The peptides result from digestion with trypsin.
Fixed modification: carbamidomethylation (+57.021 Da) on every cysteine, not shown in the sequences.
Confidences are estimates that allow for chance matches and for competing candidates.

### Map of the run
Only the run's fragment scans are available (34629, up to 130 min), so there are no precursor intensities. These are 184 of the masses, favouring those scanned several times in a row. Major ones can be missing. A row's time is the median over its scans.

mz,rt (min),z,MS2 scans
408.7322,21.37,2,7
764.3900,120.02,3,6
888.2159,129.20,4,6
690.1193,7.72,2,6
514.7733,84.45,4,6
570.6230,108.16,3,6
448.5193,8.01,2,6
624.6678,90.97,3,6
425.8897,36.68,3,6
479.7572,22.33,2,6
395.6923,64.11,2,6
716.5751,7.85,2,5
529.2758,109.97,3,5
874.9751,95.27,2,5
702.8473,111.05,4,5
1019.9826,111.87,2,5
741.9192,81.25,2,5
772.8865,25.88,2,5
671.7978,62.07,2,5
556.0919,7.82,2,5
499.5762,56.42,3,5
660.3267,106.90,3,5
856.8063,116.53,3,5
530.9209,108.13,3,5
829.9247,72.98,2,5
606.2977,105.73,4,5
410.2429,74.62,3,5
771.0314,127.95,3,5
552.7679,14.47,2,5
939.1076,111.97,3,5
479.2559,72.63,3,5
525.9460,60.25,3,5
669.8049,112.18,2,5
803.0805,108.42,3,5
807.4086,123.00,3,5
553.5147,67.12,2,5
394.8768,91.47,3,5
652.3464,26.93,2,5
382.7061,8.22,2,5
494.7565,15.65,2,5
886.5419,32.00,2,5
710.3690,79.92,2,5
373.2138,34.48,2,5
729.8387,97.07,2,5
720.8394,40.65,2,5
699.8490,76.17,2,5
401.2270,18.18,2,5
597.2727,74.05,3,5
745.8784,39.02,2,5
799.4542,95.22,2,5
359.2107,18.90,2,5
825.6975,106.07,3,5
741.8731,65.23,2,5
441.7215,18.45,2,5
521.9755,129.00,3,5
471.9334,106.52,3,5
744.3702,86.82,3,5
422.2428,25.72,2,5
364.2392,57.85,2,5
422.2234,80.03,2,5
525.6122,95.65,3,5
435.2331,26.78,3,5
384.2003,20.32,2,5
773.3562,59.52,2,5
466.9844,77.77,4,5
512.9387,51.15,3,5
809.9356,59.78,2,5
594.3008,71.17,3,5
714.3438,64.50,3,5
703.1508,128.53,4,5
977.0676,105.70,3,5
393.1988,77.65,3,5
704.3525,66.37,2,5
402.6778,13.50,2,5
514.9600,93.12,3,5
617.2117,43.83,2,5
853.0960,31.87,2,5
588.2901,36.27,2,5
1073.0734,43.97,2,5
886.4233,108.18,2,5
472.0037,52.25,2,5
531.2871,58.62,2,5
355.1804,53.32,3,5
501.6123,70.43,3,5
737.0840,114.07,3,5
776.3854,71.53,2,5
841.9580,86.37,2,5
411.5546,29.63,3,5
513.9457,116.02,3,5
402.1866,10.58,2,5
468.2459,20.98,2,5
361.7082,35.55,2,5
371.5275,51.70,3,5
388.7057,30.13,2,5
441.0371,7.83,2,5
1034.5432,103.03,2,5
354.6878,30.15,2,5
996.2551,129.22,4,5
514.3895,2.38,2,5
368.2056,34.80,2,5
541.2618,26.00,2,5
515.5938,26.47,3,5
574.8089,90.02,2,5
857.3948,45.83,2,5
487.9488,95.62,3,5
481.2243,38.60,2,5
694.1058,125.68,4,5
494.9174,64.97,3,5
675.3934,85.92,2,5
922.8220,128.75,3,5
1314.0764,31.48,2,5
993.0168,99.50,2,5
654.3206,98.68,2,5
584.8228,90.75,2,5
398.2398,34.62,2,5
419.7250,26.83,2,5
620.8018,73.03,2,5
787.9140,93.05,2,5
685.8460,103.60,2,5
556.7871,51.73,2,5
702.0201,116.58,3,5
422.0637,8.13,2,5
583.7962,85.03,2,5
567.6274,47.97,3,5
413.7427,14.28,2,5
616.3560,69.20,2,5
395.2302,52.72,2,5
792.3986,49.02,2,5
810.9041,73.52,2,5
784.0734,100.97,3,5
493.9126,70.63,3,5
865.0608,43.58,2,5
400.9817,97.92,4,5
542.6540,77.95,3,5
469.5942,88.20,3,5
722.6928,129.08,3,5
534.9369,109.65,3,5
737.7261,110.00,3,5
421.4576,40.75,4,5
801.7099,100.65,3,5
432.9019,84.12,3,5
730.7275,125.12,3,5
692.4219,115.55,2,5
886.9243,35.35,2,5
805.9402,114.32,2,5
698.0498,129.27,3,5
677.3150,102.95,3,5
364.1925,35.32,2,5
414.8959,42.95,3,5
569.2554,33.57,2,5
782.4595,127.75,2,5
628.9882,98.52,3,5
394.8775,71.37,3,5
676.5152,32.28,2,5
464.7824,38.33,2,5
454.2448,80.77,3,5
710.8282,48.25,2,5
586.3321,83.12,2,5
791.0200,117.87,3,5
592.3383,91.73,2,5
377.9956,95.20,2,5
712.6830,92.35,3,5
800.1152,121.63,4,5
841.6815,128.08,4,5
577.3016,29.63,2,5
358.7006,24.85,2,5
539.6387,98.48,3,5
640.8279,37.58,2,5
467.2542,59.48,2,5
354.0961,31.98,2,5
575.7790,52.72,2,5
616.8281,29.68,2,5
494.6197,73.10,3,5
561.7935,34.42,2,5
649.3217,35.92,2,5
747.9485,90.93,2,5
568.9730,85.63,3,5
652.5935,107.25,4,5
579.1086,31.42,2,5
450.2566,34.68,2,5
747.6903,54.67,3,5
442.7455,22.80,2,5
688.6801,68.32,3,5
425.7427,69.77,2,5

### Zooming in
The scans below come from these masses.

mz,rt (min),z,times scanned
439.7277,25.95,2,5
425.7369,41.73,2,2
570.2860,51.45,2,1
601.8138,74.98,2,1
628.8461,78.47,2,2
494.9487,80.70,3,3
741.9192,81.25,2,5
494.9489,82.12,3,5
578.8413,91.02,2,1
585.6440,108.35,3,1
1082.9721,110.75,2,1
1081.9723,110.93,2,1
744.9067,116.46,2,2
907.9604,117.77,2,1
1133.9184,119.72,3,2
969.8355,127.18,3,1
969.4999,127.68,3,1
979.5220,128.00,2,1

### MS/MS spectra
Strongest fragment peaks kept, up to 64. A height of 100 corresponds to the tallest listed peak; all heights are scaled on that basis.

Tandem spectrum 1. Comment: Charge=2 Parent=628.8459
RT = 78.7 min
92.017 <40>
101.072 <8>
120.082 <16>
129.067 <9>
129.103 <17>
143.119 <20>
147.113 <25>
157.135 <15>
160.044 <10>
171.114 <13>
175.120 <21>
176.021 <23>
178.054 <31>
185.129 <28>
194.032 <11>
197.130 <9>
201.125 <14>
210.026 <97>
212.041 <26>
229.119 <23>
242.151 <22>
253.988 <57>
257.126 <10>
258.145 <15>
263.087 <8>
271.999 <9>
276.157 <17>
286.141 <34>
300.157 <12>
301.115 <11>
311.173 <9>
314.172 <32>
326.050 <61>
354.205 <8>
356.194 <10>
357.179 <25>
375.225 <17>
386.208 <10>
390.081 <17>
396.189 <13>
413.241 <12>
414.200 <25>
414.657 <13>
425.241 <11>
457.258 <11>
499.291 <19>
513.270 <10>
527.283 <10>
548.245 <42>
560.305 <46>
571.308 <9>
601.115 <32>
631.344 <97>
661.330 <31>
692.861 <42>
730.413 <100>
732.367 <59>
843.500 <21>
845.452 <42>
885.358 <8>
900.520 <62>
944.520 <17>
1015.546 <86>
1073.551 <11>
Identified fragments: 730.413: y7, 631.344: y6, 1015.546: y10, 900.520: y9, 560.305: y5, 286.141: internal GID, 357.179: b4, 414.200: b5, 147.113: y1, 242.151: b3, 843.500: y8, 499.291: a6, 276.157: y2, 129.103: y1-H2O, 375.225: y3, 258.145: y2-H2O, 396.189: b5-H2O, 356.194: internal VAGQ, 257.126: internal AGQ, 386.208: a5, 527.283: b6, 129.067: b2, 101.072: a2
First choice: AGIDGLVAGQVEK
Chance of being right: 0.99

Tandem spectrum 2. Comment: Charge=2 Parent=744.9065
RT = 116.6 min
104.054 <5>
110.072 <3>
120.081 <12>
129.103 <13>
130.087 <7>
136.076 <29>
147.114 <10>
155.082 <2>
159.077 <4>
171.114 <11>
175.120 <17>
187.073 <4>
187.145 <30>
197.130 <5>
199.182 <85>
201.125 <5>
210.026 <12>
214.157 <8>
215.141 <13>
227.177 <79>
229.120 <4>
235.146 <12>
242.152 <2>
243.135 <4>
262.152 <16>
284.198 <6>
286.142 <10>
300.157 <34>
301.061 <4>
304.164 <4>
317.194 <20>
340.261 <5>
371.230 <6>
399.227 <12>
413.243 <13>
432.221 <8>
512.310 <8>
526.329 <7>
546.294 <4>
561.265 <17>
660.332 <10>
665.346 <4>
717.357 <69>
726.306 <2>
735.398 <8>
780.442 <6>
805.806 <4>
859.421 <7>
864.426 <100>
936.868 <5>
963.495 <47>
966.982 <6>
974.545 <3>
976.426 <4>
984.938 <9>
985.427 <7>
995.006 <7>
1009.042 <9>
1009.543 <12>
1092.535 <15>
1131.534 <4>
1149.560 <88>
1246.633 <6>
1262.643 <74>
Identified fragments: 864.426: y8, 1149.560: y11, 199.182: a2, 227.177: b2, 1262.643: y12, 717.357: y7, 963.495: y9, 300.157: internal LGE, 317.194: y3, 561.265: y5, 175.120: y1, 1092.535: y10, 413.243: internal ILGE, 120.081: imm(F), 399.227: internal LGEV, 171.114: internal LG, 286.142: internal GEV, 660.332: y6, 432.221: y4, 526.329: b5, 284.198: internal ILG, 340.261: b3, 201.125: internal EV-CO, 159.077: internal GE-CO, 187.073: internal GE, 229.120: internal EV
First choice: LILGEVFGVEDAAR
Chance of being right: 0.50
Other possibilities: LIIGEVFGVEDAAR (0.50)
These differ only by I and L, which have the same mass.

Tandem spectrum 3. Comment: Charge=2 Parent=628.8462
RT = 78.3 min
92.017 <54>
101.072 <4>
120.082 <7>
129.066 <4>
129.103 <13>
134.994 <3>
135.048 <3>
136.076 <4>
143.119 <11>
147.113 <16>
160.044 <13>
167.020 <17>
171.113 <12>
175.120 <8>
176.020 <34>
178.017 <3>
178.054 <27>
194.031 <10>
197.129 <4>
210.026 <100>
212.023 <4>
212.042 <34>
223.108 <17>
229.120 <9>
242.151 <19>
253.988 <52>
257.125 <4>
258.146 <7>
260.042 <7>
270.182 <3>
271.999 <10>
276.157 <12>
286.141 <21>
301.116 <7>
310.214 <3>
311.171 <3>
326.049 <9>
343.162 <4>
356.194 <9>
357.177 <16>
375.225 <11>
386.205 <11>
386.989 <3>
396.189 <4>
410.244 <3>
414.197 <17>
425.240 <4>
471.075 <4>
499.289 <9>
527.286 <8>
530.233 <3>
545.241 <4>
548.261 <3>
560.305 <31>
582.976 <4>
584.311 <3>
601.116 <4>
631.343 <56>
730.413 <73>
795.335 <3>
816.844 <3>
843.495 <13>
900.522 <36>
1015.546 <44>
The same precursor as scan 1 and at about the same time. The peaks in common include scan 1's y2, y3, y5, y6, y7, y8, y9 and y10.
Identified fragments: 730.413: y7, 631.343: y6, 1015.546: y10, 900.522: y9, 560.305: y5, 286.141: internal GID, 242.151: b3, 414.197: b5, 357.177: b4, 147.113: y1, 843.495: y8, 129.103: y1-H2O, 276.157: y2, 375.225: y3, 386.205: a5, 499.289: a6, 356.194: internal VAGQ, 527.286: b6, 258.146: y2-H2O, 396.189: b5-H2O, 257.125: internal AGQ, 129.066: b2, 343.162: internal GIDG, 101.072: a2, 270.182: internal GLV
First choice: AGIDGLVAGQVEK
Chance of being right: 0.99

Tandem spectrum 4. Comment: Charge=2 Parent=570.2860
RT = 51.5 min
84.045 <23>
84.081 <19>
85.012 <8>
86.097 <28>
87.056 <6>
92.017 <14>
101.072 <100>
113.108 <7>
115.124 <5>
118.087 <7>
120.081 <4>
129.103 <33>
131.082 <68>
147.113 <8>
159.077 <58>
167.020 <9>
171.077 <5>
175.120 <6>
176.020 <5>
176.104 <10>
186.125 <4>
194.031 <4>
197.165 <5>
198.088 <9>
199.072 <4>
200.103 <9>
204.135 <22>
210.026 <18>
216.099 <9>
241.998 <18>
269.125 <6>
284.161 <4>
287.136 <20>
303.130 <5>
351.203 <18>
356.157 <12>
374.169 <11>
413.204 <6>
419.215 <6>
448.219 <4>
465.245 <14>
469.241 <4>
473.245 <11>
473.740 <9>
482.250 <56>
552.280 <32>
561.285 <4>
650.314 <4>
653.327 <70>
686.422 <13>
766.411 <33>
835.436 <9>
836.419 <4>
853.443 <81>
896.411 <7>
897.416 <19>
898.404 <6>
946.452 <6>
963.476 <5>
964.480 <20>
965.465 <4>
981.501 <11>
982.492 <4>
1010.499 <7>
Identified fragments: 101.072: imm(Q), 853.443: y8, 653.327: y6, 131.082: a2, 159.077: b2, 482.250: y9-H2O++, 129.103: y1-H2O, 766.411: y7, 552.280: y5, 86.097: imm(L/I), 84.045: imm(Q-NH3), 204.135: y2, 964.480: y9-NH3, 287.136: b3, 84.081: imm(K-NH3), 351.203: y3, 465.245: y4, 356.157: b4-H2O, 374.169: b4, 981.501: y9, 216.099: internal QS, 198.088: internal QS-H2O, 200.103: internal AQ, 835.436: y8-H2O, 147.113: y1, 269.125: b3-H2O, 87.056: imm(N), 303.130: internal TSN, 836.419: y8-NH3, 469.241: b5-H2O, 120.081: imm(F), 561.285: precursor-H2O++, 448.219: y4-NH3, 186.125: y2-H2O
First choice: SAQSLTSNFGK
Chance of being right: 0.99

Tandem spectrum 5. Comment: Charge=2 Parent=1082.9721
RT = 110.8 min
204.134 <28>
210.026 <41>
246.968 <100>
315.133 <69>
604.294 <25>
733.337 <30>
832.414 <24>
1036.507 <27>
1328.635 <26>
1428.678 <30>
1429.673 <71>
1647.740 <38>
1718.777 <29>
Identified fragments: 1429.673: y13, 315.133: b3, 1647.740: y15, 733.337: y7, 1718.777: y16, 204.134: y2, 1036.507: y10, 1328.635: y12, 604.294: y6, 832.414: y8
First choice: EANMASMTYQ[Deamidated]GFVEGDDIGK with an M+1 precursor
Chance of being right: 0.60
Other possibilities: EANMASMTYQGFVEGDDIGK with an M+2 precursor (0.30)
Either deamidation, or the instrument picked a heavier isotope.

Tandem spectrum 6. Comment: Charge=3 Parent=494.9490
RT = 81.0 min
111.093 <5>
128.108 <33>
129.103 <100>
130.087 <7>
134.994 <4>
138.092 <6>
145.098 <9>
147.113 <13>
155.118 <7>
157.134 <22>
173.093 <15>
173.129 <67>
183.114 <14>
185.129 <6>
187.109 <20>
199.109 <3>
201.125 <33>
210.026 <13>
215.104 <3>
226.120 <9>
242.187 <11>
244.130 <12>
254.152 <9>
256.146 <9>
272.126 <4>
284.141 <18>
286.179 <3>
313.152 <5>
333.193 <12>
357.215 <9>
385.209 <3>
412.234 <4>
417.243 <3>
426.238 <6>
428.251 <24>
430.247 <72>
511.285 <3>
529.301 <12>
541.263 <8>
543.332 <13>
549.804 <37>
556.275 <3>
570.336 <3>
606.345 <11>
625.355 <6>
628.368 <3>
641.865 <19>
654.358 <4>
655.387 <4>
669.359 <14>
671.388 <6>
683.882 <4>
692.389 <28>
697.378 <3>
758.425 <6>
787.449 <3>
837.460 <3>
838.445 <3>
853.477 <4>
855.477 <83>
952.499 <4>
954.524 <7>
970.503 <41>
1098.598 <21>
Identified fragments: 129.103: y1-H2O, 855.477: y7, 430.247: y3, 173.129: a2, 970.503: y8, 549.804: y9++, 201.125: b2, 692.389: y12++, 428.251: internal AIKD, 157.134: internal AI-CO, 1098.598: y9, 641.865: y11++, 284.141: internal PW, 173.093: internal TA, 183.114: b2-H2O, 147.113: y1, 543.332: y4, 244.130: internal KD, 333.193: y2, 242.187: internal IK, 606.345: y10++, 145.098: internal TA-CO, 357.215: internal IKD, 254.152: b3-H2O, 256.146: internal PW-CO, 130.087: y1-NH3, 426.238: internal PSQL, 185.129: internal AI, 758.425: y6, 671.388: y5, 313.152: internal PSQ, 412.234: y3-H2O, 952.499: y8-H2O, 654.358: y5-NH3, 683.882: y12-NH3++, 837.460: y7-H2O, 286.179: internal TAI, 628.368: b6, 838.445: y7-NH3
First choice: VTAIKDPSQLPWK
Chance of being right: 0.99

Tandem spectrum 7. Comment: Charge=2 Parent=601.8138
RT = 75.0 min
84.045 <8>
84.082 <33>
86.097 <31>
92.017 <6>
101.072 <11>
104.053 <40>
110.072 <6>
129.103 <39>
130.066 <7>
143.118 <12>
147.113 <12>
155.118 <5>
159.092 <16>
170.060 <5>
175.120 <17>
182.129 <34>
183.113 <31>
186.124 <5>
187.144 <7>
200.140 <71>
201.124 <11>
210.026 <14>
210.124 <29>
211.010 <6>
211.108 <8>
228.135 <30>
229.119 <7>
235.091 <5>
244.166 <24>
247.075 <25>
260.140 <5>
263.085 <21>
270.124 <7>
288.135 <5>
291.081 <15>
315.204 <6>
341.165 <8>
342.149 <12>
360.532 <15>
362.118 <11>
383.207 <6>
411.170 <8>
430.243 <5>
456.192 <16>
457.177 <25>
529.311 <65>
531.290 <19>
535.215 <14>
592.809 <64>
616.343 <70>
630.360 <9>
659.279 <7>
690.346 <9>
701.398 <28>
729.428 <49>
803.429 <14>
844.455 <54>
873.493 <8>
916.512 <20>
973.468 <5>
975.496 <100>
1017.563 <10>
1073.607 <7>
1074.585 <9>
Identified fragments: 975.496: y9, 200.140: a2, 616.343: y6, 529.311: y5, 592.809: precursor-H2O++, 844.455: y8, 729.428: y7, 104.053: imm(M), 86.097: imm(L/I), 183.113: internal LS-H2O, 228.135: b2, 210.124: b2-H2O, 247.075: internal MD, 457.177: b4-NH3, 175.120: y1, 456.192: b4-H2O, 342.149: b3-NH3, 101.072: a1, 201.124: internal LS, 211.108: b2-NH3, 341.165: b3-H2O, 84.045: imm(Q-NH3), 229.119: internal DL
First choice: QVMDLSPSGIR
Chance of being right: 0.99

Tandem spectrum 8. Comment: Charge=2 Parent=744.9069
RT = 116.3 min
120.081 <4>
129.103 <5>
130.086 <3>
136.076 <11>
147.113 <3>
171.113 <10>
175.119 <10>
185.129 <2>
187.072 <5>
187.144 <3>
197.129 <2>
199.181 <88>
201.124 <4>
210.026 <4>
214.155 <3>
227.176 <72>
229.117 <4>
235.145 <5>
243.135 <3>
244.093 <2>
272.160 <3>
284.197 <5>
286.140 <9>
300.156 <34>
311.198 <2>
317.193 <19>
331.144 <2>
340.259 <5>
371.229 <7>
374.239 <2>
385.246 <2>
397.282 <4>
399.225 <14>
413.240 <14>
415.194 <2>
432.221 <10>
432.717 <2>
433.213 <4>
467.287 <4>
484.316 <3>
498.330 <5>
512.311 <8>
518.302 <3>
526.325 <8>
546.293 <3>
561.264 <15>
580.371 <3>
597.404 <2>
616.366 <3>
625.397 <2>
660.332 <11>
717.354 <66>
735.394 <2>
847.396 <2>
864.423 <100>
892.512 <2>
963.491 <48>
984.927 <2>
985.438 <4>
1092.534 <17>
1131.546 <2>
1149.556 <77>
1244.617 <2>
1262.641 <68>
Identified fragments: 864.423: y8, 199.181: a2, 1149.556: y11, 227.176: b2, 1262.641: y12, 717.354: y7, 963.491: y9, 300.156: internal LGE, 317.193: y3, 1092.534: y10, 561.264: y5, 399.225: internal LGEV, 413.240: internal ILGE, 660.332: y6, 171.113: internal LG, 175.119: y1, 432.221: y4, 286.140: internal GEV, 526.325: b5, 340.259: b3, 187.072: internal GE, 498.330: a5, 284.197: internal ILG, 397.282: b4, 120.081: imm(F), 229.117: internal EV, 201.124: internal EV-CO, 625.397: b6, 415.194: y4-NH3, 847.396: y8-NH3, 1131.546: y11-H2O, 432.717: y8++
First choice: LILGEVFGVEDAAR
Chance of being right: 0.50
Other possibilities: LIIGEVFGVEDAAR (0.50)
These differ only by I and L, which have the same mass.

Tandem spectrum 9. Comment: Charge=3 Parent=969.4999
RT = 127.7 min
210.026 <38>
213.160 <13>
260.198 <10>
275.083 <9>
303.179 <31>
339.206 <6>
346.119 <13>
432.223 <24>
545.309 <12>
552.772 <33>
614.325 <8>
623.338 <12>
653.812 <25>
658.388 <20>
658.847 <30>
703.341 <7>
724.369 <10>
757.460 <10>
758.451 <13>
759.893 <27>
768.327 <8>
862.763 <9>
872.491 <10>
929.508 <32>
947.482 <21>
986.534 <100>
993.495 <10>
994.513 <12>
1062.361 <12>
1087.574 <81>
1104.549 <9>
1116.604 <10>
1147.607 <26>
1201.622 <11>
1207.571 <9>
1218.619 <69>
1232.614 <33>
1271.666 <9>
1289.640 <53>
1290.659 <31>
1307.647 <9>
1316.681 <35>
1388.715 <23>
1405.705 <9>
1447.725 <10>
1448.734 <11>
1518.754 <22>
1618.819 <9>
Identified fragments: 986.534: y10, 1087.574: y11, 1218.619: y12, 1289.640: y13, 1316.681: b12, 1232.614: y24-H2O++, 929.508: y9, 303.179: y3, 658.847: b12++, 759.893: b14++, 432.223: y4, 1388.715: y14, 1518.754: b14, 658.388: y6, 213.160: b2, 545.309: y5, 623.338: b11++, 1448.734: b13 iso1, 872.491: y8, 757.460: y7, 724.369: b13++, 1447.725: b13, 1271.666: y13-H2O, 614.325: b11-H2O++, 339.206: b6-NH3++
First choice: VIPDRIETGTYAMAVAMTGGDVLLEGAR
Chance of being right: 0.99

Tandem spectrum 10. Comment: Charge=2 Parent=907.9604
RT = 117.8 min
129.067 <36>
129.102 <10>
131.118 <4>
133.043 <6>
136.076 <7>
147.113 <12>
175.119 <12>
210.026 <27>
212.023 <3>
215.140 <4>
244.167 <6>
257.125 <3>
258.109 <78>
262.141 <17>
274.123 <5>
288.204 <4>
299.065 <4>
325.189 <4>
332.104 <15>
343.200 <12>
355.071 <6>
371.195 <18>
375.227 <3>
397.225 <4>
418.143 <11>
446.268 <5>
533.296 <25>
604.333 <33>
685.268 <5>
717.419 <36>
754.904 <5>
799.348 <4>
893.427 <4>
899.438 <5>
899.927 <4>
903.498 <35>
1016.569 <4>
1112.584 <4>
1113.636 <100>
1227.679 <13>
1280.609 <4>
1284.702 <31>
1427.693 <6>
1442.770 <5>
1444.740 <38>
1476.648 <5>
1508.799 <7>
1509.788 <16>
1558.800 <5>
Identified fragments: 1113.636: y10, 258.109: b3, 1444.740: y13, 129.067: b2, 717.419: y7, 903.498: y8, 604.333: y6, 1284.702: y12, 533.296: y5, 371.195: b4, 262.141: y2, 332.104: internal CGN, 1227.679: y11, 343.200: a4, 147.113: y1, 129.102: y1-H2O, 133.043: imm(C(cam)), 685.268: b7-NH3, 446.268: y4, 274.123: internal IC, 397.225: internal PLW, 325.189: internal NPL, 799.348: b8, 375.227: y3
First choice: GAEICGNPLWLASALDK
Chance of being right: 0.99

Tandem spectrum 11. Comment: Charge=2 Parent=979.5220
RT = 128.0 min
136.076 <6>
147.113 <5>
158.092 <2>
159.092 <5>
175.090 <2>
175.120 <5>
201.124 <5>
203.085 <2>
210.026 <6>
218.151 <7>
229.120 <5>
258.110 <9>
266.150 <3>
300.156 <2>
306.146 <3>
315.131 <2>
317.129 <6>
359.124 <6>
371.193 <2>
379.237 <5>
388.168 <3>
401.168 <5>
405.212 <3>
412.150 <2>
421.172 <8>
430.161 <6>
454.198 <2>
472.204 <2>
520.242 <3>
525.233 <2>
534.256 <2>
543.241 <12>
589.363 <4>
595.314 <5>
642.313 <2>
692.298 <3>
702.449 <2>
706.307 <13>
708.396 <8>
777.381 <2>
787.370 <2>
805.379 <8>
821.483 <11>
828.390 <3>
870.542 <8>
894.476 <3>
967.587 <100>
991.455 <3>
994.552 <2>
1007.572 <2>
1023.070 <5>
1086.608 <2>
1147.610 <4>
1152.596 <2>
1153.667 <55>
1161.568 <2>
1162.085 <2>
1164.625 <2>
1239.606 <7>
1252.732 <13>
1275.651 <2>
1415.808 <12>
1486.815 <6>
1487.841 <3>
Identified fragments: 967.587: y9, 1153.667: y10, 1252.732: y11, 706.307: b7, 543.241: b6, 1415.808: y12, 258.110: internal DAA, 421.172: internal DAAY, 805.379: b8, 870.542: y8, 708.396: y12++, 136.076: imm(Y), 1486.815: y13, 147.113: y1, 401.168: b4, 159.092: imm(W), 379.237: internal PPAL, 201.124: internal LS, 229.120: internal DI, 595.314: internal PPALSE, 589.363: y5, 266.150: internal PPA, 991.455: b9, 306.146: internal AAY, 405.212: internal AAYV, 371.193: internal IDAA, 454.198: b5-H2O, 787.370: b8-H2O, 525.233: b6-H2O, 472.204: b5, 300.156: internal IDA, 702.449: y6, 777.381: a8
First choice: GDIDAAYVWPPALSELLK
Chance of being right: 0.98

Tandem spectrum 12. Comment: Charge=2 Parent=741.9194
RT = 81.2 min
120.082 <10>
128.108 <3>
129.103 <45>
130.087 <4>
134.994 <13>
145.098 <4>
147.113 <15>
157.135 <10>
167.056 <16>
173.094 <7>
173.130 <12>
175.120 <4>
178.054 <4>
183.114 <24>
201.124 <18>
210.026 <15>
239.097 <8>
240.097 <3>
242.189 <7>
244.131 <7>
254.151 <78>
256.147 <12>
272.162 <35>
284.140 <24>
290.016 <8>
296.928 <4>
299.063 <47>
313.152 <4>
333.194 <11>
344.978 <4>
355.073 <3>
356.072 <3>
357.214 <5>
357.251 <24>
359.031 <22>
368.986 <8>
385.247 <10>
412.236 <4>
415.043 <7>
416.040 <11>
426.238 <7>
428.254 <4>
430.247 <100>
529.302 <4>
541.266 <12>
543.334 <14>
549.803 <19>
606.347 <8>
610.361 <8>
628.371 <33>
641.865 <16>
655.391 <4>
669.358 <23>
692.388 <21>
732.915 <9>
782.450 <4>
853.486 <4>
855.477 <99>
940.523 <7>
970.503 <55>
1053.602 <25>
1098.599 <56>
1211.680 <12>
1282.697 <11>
Same neutral mass as scan 6, in a different charge state and at about the same time. The peaks in common include scan 6's y4, y7, y8, y9, y9++, y10++, y11++ and y12++.
Identified fragments: 430.247: y3, 855.477: y7, 254.151: b3-H2O, 1098.599: y9, 970.503: y8, 129.103: y1-H2O, 272.162: b3, 628.371: b6, 1053.602: b10, 357.251: a4, 284.140: internal PW, 183.114: b2-H2O, 692.388: y12++, 549.803: y9++, 201.124: b2, 641.865: y11++, 147.113: y1, 543.334: y4, 1211.680: y10, 256.147: internal PW-CO, 173.130: a2, 333.194: y2, 385.247: b4, 732.915: precursor-H2O++, 610.361: b6-H2O, 606.347: y10++, 242.189: internal IK, 426.238: internal PSQL, 244.131: internal KD, 173.094: internal TA, 940.523: b9, 357.214: internal IKD, 145.098: internal TA-CO, 412.236: y3-H2O, 428.254: internal AIKD, 313.152: internal PSQ, 130.087: y1-NH3
First choice: VTAIKDPSQLPWK
Chance of being right: 0.99

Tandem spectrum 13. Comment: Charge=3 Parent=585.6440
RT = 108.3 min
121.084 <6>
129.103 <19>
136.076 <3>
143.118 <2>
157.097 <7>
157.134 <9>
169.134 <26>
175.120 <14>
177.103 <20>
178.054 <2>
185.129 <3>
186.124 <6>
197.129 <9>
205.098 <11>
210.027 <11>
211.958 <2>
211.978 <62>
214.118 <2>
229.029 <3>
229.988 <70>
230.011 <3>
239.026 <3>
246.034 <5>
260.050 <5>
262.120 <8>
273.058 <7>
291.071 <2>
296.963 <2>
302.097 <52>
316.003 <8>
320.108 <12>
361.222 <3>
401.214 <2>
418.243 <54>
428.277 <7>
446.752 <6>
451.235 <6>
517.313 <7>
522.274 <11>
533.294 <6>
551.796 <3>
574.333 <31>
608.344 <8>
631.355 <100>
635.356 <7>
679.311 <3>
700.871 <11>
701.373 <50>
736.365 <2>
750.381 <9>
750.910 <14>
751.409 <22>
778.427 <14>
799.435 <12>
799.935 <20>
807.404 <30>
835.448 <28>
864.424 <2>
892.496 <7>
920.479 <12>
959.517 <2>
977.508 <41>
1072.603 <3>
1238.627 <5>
Identified fragments: 631.355: y7, 418.243: y4, 977.508: b10, 574.333: y6, 807.404: b8, 835.448: y9, 177.103: internal GF-CO, 129.103: internal GV-CO, 175.120: y1, 778.427: y8, 920.479: b9, 522.274: b5, 205.098: internal GF, 750.381: b7, 157.134: a2, 262.120: internal GFG, 892.496: a9, 517.313: y5, 635.356: b6, 157.097: internal GV, 451.235: b4, 1238.627: b13, 361.222: y3, 551.796: y12-H2O++, 185.129: b2, 401.214: y4-NH3, 214.118: internal GGV
First choice: AIEHALDGLGFGGVGSVR
Chance of being right: 0.99

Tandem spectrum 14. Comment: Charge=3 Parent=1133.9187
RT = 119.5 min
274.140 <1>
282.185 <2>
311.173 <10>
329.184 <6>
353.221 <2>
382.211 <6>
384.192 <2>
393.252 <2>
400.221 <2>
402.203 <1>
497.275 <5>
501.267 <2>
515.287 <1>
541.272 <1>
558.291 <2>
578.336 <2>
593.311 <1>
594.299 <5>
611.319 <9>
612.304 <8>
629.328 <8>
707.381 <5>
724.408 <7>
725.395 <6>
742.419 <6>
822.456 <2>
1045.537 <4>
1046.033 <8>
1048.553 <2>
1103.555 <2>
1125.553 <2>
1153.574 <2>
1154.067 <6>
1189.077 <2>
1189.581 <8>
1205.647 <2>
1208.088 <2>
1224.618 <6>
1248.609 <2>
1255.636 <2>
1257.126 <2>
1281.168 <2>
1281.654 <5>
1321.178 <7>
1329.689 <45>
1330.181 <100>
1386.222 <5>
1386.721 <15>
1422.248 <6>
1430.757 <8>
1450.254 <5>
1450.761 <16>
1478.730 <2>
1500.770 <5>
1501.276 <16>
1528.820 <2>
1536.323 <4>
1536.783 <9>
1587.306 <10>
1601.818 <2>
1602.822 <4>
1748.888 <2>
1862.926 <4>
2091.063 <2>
Identified fragments: 1330.181: y24++ iso1, 1329.689: y24++, 1501.276: y28++ iso1, 1450.761: y27++ iso1, 1386.721: y25++ iso1, 311.173: b3-H2O, 611.319: b7-H2O, 612.304: b7-NH3, 629.328: b7, 1430.757: y12, 1046.033: y18++ iso1, 1321.178: y24-NH3++, 724.408: b8-H2O, 1224.618: y22++, 725.395: b8-NH3, 329.184: b3, 382.211: b4-H2O, 742.419: b8, 1450.254: y27++, 1386.222: y25++, 1500.770: y28++, 1862.926: y16, 1045.537: y18++, 393.252: y3, 578.336: y5, 1153.574: y20++, 400.221: b4, 1189.077: y21++, 1748.888: y15, 1281.168: y23++, 282.185: internal ALP, 1048.553: y9, 1601.818: y14, 822.456: y7, 353.221: internal PLAA, 501.267: b5, 558.291: b6, 274.140: internal TAT, 541.272: b6-NH3
First choice: NLTATGALPLAATDNLNFGNPERPEIMGQFVK
Chance of being right: 0.99

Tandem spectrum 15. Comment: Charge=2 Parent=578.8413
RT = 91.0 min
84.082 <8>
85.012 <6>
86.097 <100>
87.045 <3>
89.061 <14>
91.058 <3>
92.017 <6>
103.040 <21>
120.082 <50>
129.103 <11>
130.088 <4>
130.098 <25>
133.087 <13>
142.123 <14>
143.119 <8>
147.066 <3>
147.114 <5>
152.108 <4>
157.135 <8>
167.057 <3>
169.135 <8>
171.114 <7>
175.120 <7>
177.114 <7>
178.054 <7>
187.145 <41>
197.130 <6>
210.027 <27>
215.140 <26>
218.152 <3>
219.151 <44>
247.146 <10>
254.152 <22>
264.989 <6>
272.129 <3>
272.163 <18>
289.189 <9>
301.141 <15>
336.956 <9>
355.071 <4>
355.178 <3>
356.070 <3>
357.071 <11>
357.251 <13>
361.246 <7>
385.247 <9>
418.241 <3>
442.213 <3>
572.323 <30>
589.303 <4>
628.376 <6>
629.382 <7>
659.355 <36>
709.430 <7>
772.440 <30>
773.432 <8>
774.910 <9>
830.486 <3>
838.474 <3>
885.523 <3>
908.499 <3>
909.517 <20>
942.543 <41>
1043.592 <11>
Identified fragments: 86.097: imm(L/I), 942.543: y9, 187.145: a2, 659.355: y6, 772.440: y7, 572.323: y5, 215.140: b2, 254.152: b3-H2O, 272.163: b3, 357.251: a4, 1043.592: y10, 129.103: y1-H2O, 289.189: y3, 385.247: b4, 143.119: internal GL-CO, 84.082: imm(K-NH3), 171.114: internal GL, 197.130: b2-H2O, 147.114: y1, 130.088: y1-NH3, 442.213: internal SPWA, 355.178: internal PWA, 885.523: y8, 218.152: y2
First choice: LTGLISPWAAK
Chance of being right: 0.99

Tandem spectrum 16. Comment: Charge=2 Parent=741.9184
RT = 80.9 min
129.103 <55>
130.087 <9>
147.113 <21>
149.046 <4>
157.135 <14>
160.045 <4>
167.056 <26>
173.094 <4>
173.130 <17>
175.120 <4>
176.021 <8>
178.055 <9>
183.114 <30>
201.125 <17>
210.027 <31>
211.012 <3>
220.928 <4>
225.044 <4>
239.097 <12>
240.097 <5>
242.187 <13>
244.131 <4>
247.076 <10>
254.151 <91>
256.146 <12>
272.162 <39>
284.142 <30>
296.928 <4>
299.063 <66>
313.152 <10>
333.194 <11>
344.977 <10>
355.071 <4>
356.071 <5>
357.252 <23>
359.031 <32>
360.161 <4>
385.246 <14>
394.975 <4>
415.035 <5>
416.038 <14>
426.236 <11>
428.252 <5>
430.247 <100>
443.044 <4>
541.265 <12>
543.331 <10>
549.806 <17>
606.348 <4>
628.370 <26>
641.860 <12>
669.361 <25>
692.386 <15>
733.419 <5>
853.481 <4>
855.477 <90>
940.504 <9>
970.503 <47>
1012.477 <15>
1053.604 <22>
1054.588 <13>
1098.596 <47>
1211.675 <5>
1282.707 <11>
Same precursor as scan 12 and at about the same time. Recurring here: scan 12's y7, y8, y9, y9++, y10, y10++, y11++ and y12++.
Identified fragments: 430.247: y3, 254.151: b3-H2O, 855.477: y7, 129.103: y1-H2O, 970.503: y8, 1098.596: y9, 272.162: b3, 183.114: b2-H2O, 284.142: internal PW, 628.370: b6, 357.252: a4, 1053.604: b10, 147.113: y1, 201.125: b2, 549.806: y9++, 173.130: a2, 692.386: y12++, 385.246: b4, 242.187: internal IK, 641.860: y11++, 256.146: internal PW-CO, 1282.707: y11, 333.194: y2, 426.236: internal PSQL, 313.152: internal PSQ, 543.331: y4, 130.087: y1-NH3, 940.504: b9, 1211.675: y10, 733.419: precursor-NH3++, 428.252: internal AIKD, 606.348: y10++, 244.131: internal KD, 173.094: internal TA
First choice: VTAIKDPSQLPWK
Chance of being right: 0.99

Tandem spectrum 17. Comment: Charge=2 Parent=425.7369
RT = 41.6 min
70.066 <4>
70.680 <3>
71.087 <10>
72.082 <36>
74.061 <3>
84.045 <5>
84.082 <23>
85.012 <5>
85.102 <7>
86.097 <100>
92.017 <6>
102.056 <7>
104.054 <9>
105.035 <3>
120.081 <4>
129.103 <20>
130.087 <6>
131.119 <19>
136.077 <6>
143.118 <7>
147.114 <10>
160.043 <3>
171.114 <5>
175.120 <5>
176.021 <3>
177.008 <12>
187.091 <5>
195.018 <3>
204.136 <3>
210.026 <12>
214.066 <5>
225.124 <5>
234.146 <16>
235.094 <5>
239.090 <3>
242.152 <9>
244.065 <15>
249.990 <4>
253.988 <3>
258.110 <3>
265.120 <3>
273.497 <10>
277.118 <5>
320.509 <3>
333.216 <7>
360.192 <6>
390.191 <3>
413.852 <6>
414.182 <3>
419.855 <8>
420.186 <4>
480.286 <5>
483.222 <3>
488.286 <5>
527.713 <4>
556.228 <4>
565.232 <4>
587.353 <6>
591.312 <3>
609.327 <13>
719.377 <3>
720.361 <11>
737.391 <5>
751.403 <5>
Identified fragments: 86.097: imm(L/I), 72.082: imm(V), 84.082: imm(K-NH3), 129.103: y1-H2O, 234.146: y2, 609.327: y5, 720.361: y6-NH3, 147.114: y1, 242.152: b2, 333.216: y3, 102.056: imm(E), 360.192: y6-H2O++, 130.087: y1-NH3, 225.124: b2-NH3, 737.391: y6, 480.286: y4, 84.045: imm(E-H2O), 277.118: internal EF, 120.081: imm(F), 258.110: internal QE, 591.312: y5-H2O, 719.377: y6-H2O
First choice: LQEFVSK
Chance of being right: 0.99

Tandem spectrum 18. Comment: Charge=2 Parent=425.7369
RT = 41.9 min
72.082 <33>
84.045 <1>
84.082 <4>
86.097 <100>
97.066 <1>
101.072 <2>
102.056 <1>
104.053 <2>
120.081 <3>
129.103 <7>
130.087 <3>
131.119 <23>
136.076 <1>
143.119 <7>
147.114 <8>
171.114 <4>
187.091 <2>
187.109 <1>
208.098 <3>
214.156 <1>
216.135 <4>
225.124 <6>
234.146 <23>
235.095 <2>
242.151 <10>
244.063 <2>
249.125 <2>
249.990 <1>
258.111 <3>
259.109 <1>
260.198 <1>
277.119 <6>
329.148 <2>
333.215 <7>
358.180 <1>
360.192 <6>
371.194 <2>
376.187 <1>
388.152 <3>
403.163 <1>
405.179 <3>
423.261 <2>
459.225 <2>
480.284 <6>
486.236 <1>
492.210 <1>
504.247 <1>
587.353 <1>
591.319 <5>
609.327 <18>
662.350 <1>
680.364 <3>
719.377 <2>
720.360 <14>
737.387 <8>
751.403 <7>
The same precursor as scan 17 and at about the same time. Recurring here: that scan's b2, y1, y2, y3, y4, y5 and y6.
Identified fragments: 86.097: imm(L/I), 72.082: imm(V), 234.146: y2, 609.327: y5, 720.360: y6-NH3, 242.151: b2, 737.387: y6, 147.114: y1, 333.215: y3, 129.103: y1-H2O, 480.284: y4, 225.124: b2-NH3, 277.119: internal EF, 360.192: y6-H2O++, 591.319: y5-H2O, 84.082: imm(K-NH3), 216.135: y2-H2O, 120.081: imm(F), 258.111: internal QE, 405.179: internal QEF, 130.087: y1-NH3, 249.125: internal EF-CO, 101.072: imm(Q), 719.377: y6-H2O, 371.194: b3, 259.109: internal EF-H2O, 376.187: internal EFV, 504.247: internal QEFV, 84.045: imm(E-H2O), 214.156: a2, 358.180: internal EFV-H2O, 102.056: imm(E), 187.109: internal VS
First choice: LQEFVSK
Chance of being right: 0.99

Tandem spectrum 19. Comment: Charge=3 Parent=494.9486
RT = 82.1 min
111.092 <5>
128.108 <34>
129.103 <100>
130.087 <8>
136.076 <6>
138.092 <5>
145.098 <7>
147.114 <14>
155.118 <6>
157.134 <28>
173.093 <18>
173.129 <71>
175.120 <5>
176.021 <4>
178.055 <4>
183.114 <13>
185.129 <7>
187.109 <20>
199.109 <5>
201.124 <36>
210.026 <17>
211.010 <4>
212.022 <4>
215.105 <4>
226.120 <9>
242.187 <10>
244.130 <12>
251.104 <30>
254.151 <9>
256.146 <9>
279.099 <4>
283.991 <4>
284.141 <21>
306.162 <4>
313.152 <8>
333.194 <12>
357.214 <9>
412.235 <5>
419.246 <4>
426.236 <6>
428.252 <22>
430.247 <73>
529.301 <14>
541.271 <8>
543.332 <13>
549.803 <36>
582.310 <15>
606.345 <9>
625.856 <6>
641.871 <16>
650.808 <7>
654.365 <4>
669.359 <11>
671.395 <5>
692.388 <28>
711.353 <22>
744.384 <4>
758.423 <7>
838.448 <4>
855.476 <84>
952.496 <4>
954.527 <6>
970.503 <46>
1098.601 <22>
The same neutral mass as scan 12, in a different charge state. The peaks in common include that scan's y3, y4, y7, y8, y9, y9++, y10++ and y12++.
Identified fragments: 129.103: y1-H2O, 855.476: y7, 430.247: y3, 173.129: a2, 970.503: y8, 201.124: b2, 549.803: y9++, 157.134: internal AI-CO, 692.388: y12++, 1098.601: y9, 428.252: internal AIKD, 284.141: internal PW, 173.093: internal TA, 147.114: y1, 543.332: y4, 183.114: b2-H2O, 333.194: y2, 244.130: internal KD, 242.187: internal IK, 606.345: y10++, 256.146: internal PW-CO, 254.151: b3-H2O, 357.214: internal IKD, 130.087: y1-NH3, 313.152: internal PSQ, 758.423: y6, 145.098: internal TA-CO, 185.129: internal AI, 426.236: internal PSQL, 412.235: y3-H2O, 671.395: y5, 838.448: y7-NH3, 952.496: y8-H2O, 654.365: y5-NH3
First choice: VTAIKDPSQLPWK
Chance of being right: 0.99

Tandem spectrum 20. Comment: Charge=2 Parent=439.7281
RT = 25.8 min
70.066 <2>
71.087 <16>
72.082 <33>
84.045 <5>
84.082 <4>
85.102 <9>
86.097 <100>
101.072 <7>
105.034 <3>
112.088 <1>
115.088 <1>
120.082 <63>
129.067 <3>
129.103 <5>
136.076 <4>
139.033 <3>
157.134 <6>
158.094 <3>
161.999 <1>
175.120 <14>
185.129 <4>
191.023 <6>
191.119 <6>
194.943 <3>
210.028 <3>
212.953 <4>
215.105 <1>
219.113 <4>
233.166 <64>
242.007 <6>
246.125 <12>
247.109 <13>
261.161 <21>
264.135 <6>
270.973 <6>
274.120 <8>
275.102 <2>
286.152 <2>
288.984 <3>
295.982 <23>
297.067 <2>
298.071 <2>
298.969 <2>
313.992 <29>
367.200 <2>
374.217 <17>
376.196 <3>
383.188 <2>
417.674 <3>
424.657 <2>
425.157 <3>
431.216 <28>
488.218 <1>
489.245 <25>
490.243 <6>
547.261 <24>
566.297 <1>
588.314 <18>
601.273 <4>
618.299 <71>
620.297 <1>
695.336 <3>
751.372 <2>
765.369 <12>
Identified fragments: 86.097: imm(L/I), 618.299: y6, 233.166: a2, 120.082: imm(F), 431.216: precursor-NH3++, 547.261: y5, 261.161: b2, 175.120: y1, 765.369: y7, 101.072: internal AG-CO, 490.243: y4, 191.119: internal FA-CO, 219.113: internal FA, 601.273: y6-NH3, 376.196: y3, 158.094: y1-NH3, 129.067: internal AG, 383.188: y7++, 112.088: imm(R-NH3)
First choice: LFAGNSNR
Chance of being right: 0.99

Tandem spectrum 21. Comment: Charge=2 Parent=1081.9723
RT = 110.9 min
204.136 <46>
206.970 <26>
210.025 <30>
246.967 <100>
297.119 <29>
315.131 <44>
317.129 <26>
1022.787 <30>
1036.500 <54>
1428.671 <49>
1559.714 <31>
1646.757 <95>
Identified fragments: 1646.757: y15, 1036.500: y10, 1428.671: y13, 204.136: y2, 315.131: b3, 1559.714: y14, 297.119: b3-H2O, 317.129: internal ANM
First choice: EANMASMTYQGFVEGDDIGK
Chance of being right: 0.90

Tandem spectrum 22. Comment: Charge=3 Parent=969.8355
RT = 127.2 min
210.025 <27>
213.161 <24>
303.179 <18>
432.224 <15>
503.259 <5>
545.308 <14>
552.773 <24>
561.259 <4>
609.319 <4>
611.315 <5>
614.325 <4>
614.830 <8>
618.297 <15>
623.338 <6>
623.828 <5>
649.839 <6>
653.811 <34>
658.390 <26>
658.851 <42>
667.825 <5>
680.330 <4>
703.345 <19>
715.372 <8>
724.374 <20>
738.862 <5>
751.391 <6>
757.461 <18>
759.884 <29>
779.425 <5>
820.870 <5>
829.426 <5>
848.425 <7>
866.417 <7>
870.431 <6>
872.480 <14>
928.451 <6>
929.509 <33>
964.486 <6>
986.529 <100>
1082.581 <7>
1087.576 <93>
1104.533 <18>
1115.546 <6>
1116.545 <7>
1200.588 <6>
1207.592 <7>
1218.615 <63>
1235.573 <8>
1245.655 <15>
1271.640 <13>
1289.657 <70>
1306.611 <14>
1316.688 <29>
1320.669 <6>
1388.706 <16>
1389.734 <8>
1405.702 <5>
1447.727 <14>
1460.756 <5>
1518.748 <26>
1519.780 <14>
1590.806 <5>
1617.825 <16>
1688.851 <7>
Identified fragments: 986.529: y10, 1087.576: y11, 1289.657: y13, 1218.615: y12, 658.851: b12++, 929.509: y9, 759.884: b14++, 1316.688: b12, 658.390: y6, 1518.748: b14, 213.161: b2, 724.374: b13++, 757.461: y7, 303.179: y3, 1617.825: b15, 1388.706: y14, 432.224: y4, 1245.655: b11, 872.480: y8, 1447.727: b13, 545.308: y5, 1271.640: y13-H2O, 614.830: b11-H2O++ iso1, 715.372: b13-H2O++, 1116.545: b22-NH3++, 1082.581: b10, 1688.851: b16, 649.839: b12-H2O++, 623.338: b11++, 1200.588: y12-H2O, 1590.806: y16, 611.315: internal PDRIE, 614.325: b11-H2O++
First choice: VIPDRIETGTYAMAVAMTGGDVLLEGAR with an M+1 precursor
Chance of being right: 0.99

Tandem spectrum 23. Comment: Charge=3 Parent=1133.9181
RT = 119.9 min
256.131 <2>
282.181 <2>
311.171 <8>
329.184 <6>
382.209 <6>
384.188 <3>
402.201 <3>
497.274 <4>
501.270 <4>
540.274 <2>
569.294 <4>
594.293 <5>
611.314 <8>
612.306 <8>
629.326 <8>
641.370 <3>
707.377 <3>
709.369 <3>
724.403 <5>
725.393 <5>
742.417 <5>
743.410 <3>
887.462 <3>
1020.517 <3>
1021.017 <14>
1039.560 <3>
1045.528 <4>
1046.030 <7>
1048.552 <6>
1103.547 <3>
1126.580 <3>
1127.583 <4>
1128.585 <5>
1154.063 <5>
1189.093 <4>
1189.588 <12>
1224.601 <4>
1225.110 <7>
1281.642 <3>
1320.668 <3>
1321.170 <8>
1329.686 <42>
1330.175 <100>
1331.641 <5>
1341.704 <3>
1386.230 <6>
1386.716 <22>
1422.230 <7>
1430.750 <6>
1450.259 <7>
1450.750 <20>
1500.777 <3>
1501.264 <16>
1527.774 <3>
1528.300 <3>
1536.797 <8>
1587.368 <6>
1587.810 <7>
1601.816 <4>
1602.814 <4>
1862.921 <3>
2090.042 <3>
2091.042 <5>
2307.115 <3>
The same precursor as scan 14 and at about the same time. The peaks in common include that scan's y16, y18++, y21++, y22++, y24++, y25++, y27++ and y28++.
Identified fragments: 1329.686: y24++, 1450.750: y27++ iso1, 612.306: b7-NH3, 1321.170: y24-NH3++, 311.171: b3-H2O, 629.326: b7, 611.314: b7-H2O, 1225.110: b24++, 1046.030: y18++ iso1, 1450.259: y27++, 329.184: b3, 382.209: b4-H2O, 1430.750: y12, 1048.552: y9, 1386.230: y25++, 742.417: b8, 725.393: b8-NH3, 724.403: b8-H2O, 2091.042: y18 iso1, 1045.528: y18++, 1224.601: y22++, 1602.814: y14 iso1, 1189.093: y21++, 501.270: b5, 1601.816: y14, 569.294: internal PLAATD, 1862.921: y16, 1500.777: y28++, 707.377: y12-NH3++, 2090.042: y18, 1527.774: y13-NH3, 709.369: y6, 1320.668: y24-H2O++, 540.274: b6-H2O, 282.181: internal ALP
First choice: NLTATGALPLAATDNLNFGNPERPEIMGQFVK
Chance of being right: 0.90

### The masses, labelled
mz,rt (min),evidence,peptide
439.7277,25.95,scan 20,LFAGNSNR
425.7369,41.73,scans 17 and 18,LQEFVSK
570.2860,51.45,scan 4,SAQSLTSNFGK
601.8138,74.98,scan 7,QVMDLSPSGIR
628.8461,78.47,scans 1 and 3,AGIDGLVAGQVEK
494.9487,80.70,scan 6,VTAIKDPSQLPWK
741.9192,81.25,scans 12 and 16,VTAIKDPSQLPWK
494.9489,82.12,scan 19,VTAIKDPSQLPWK
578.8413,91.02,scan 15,LTGLISPWAAK
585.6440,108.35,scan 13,AIEHALDGLGFGGVGSVR
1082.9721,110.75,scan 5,EANMASMTYQ[Deamidated]GFVEGDDIGK with an M+1 precursor (uncertain)
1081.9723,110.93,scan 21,EANMASMTYQGFVEGDDIGK
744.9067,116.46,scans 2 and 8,LILGEVFGVEDAAR (I or L uncertain)
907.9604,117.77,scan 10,GAEICGNPLWLASALDK
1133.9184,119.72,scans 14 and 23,NLTATGALPLAATDNLNFGNPERPEIMGQFVK
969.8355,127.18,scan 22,VIPDRIETGTYAMAVAMTGGDVLLEGAR with an M+1 precursor
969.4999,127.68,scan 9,VIPDRIETGTYAMAVAMTGGDVLLEGAR
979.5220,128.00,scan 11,GDIDAAYVWPPALSELLK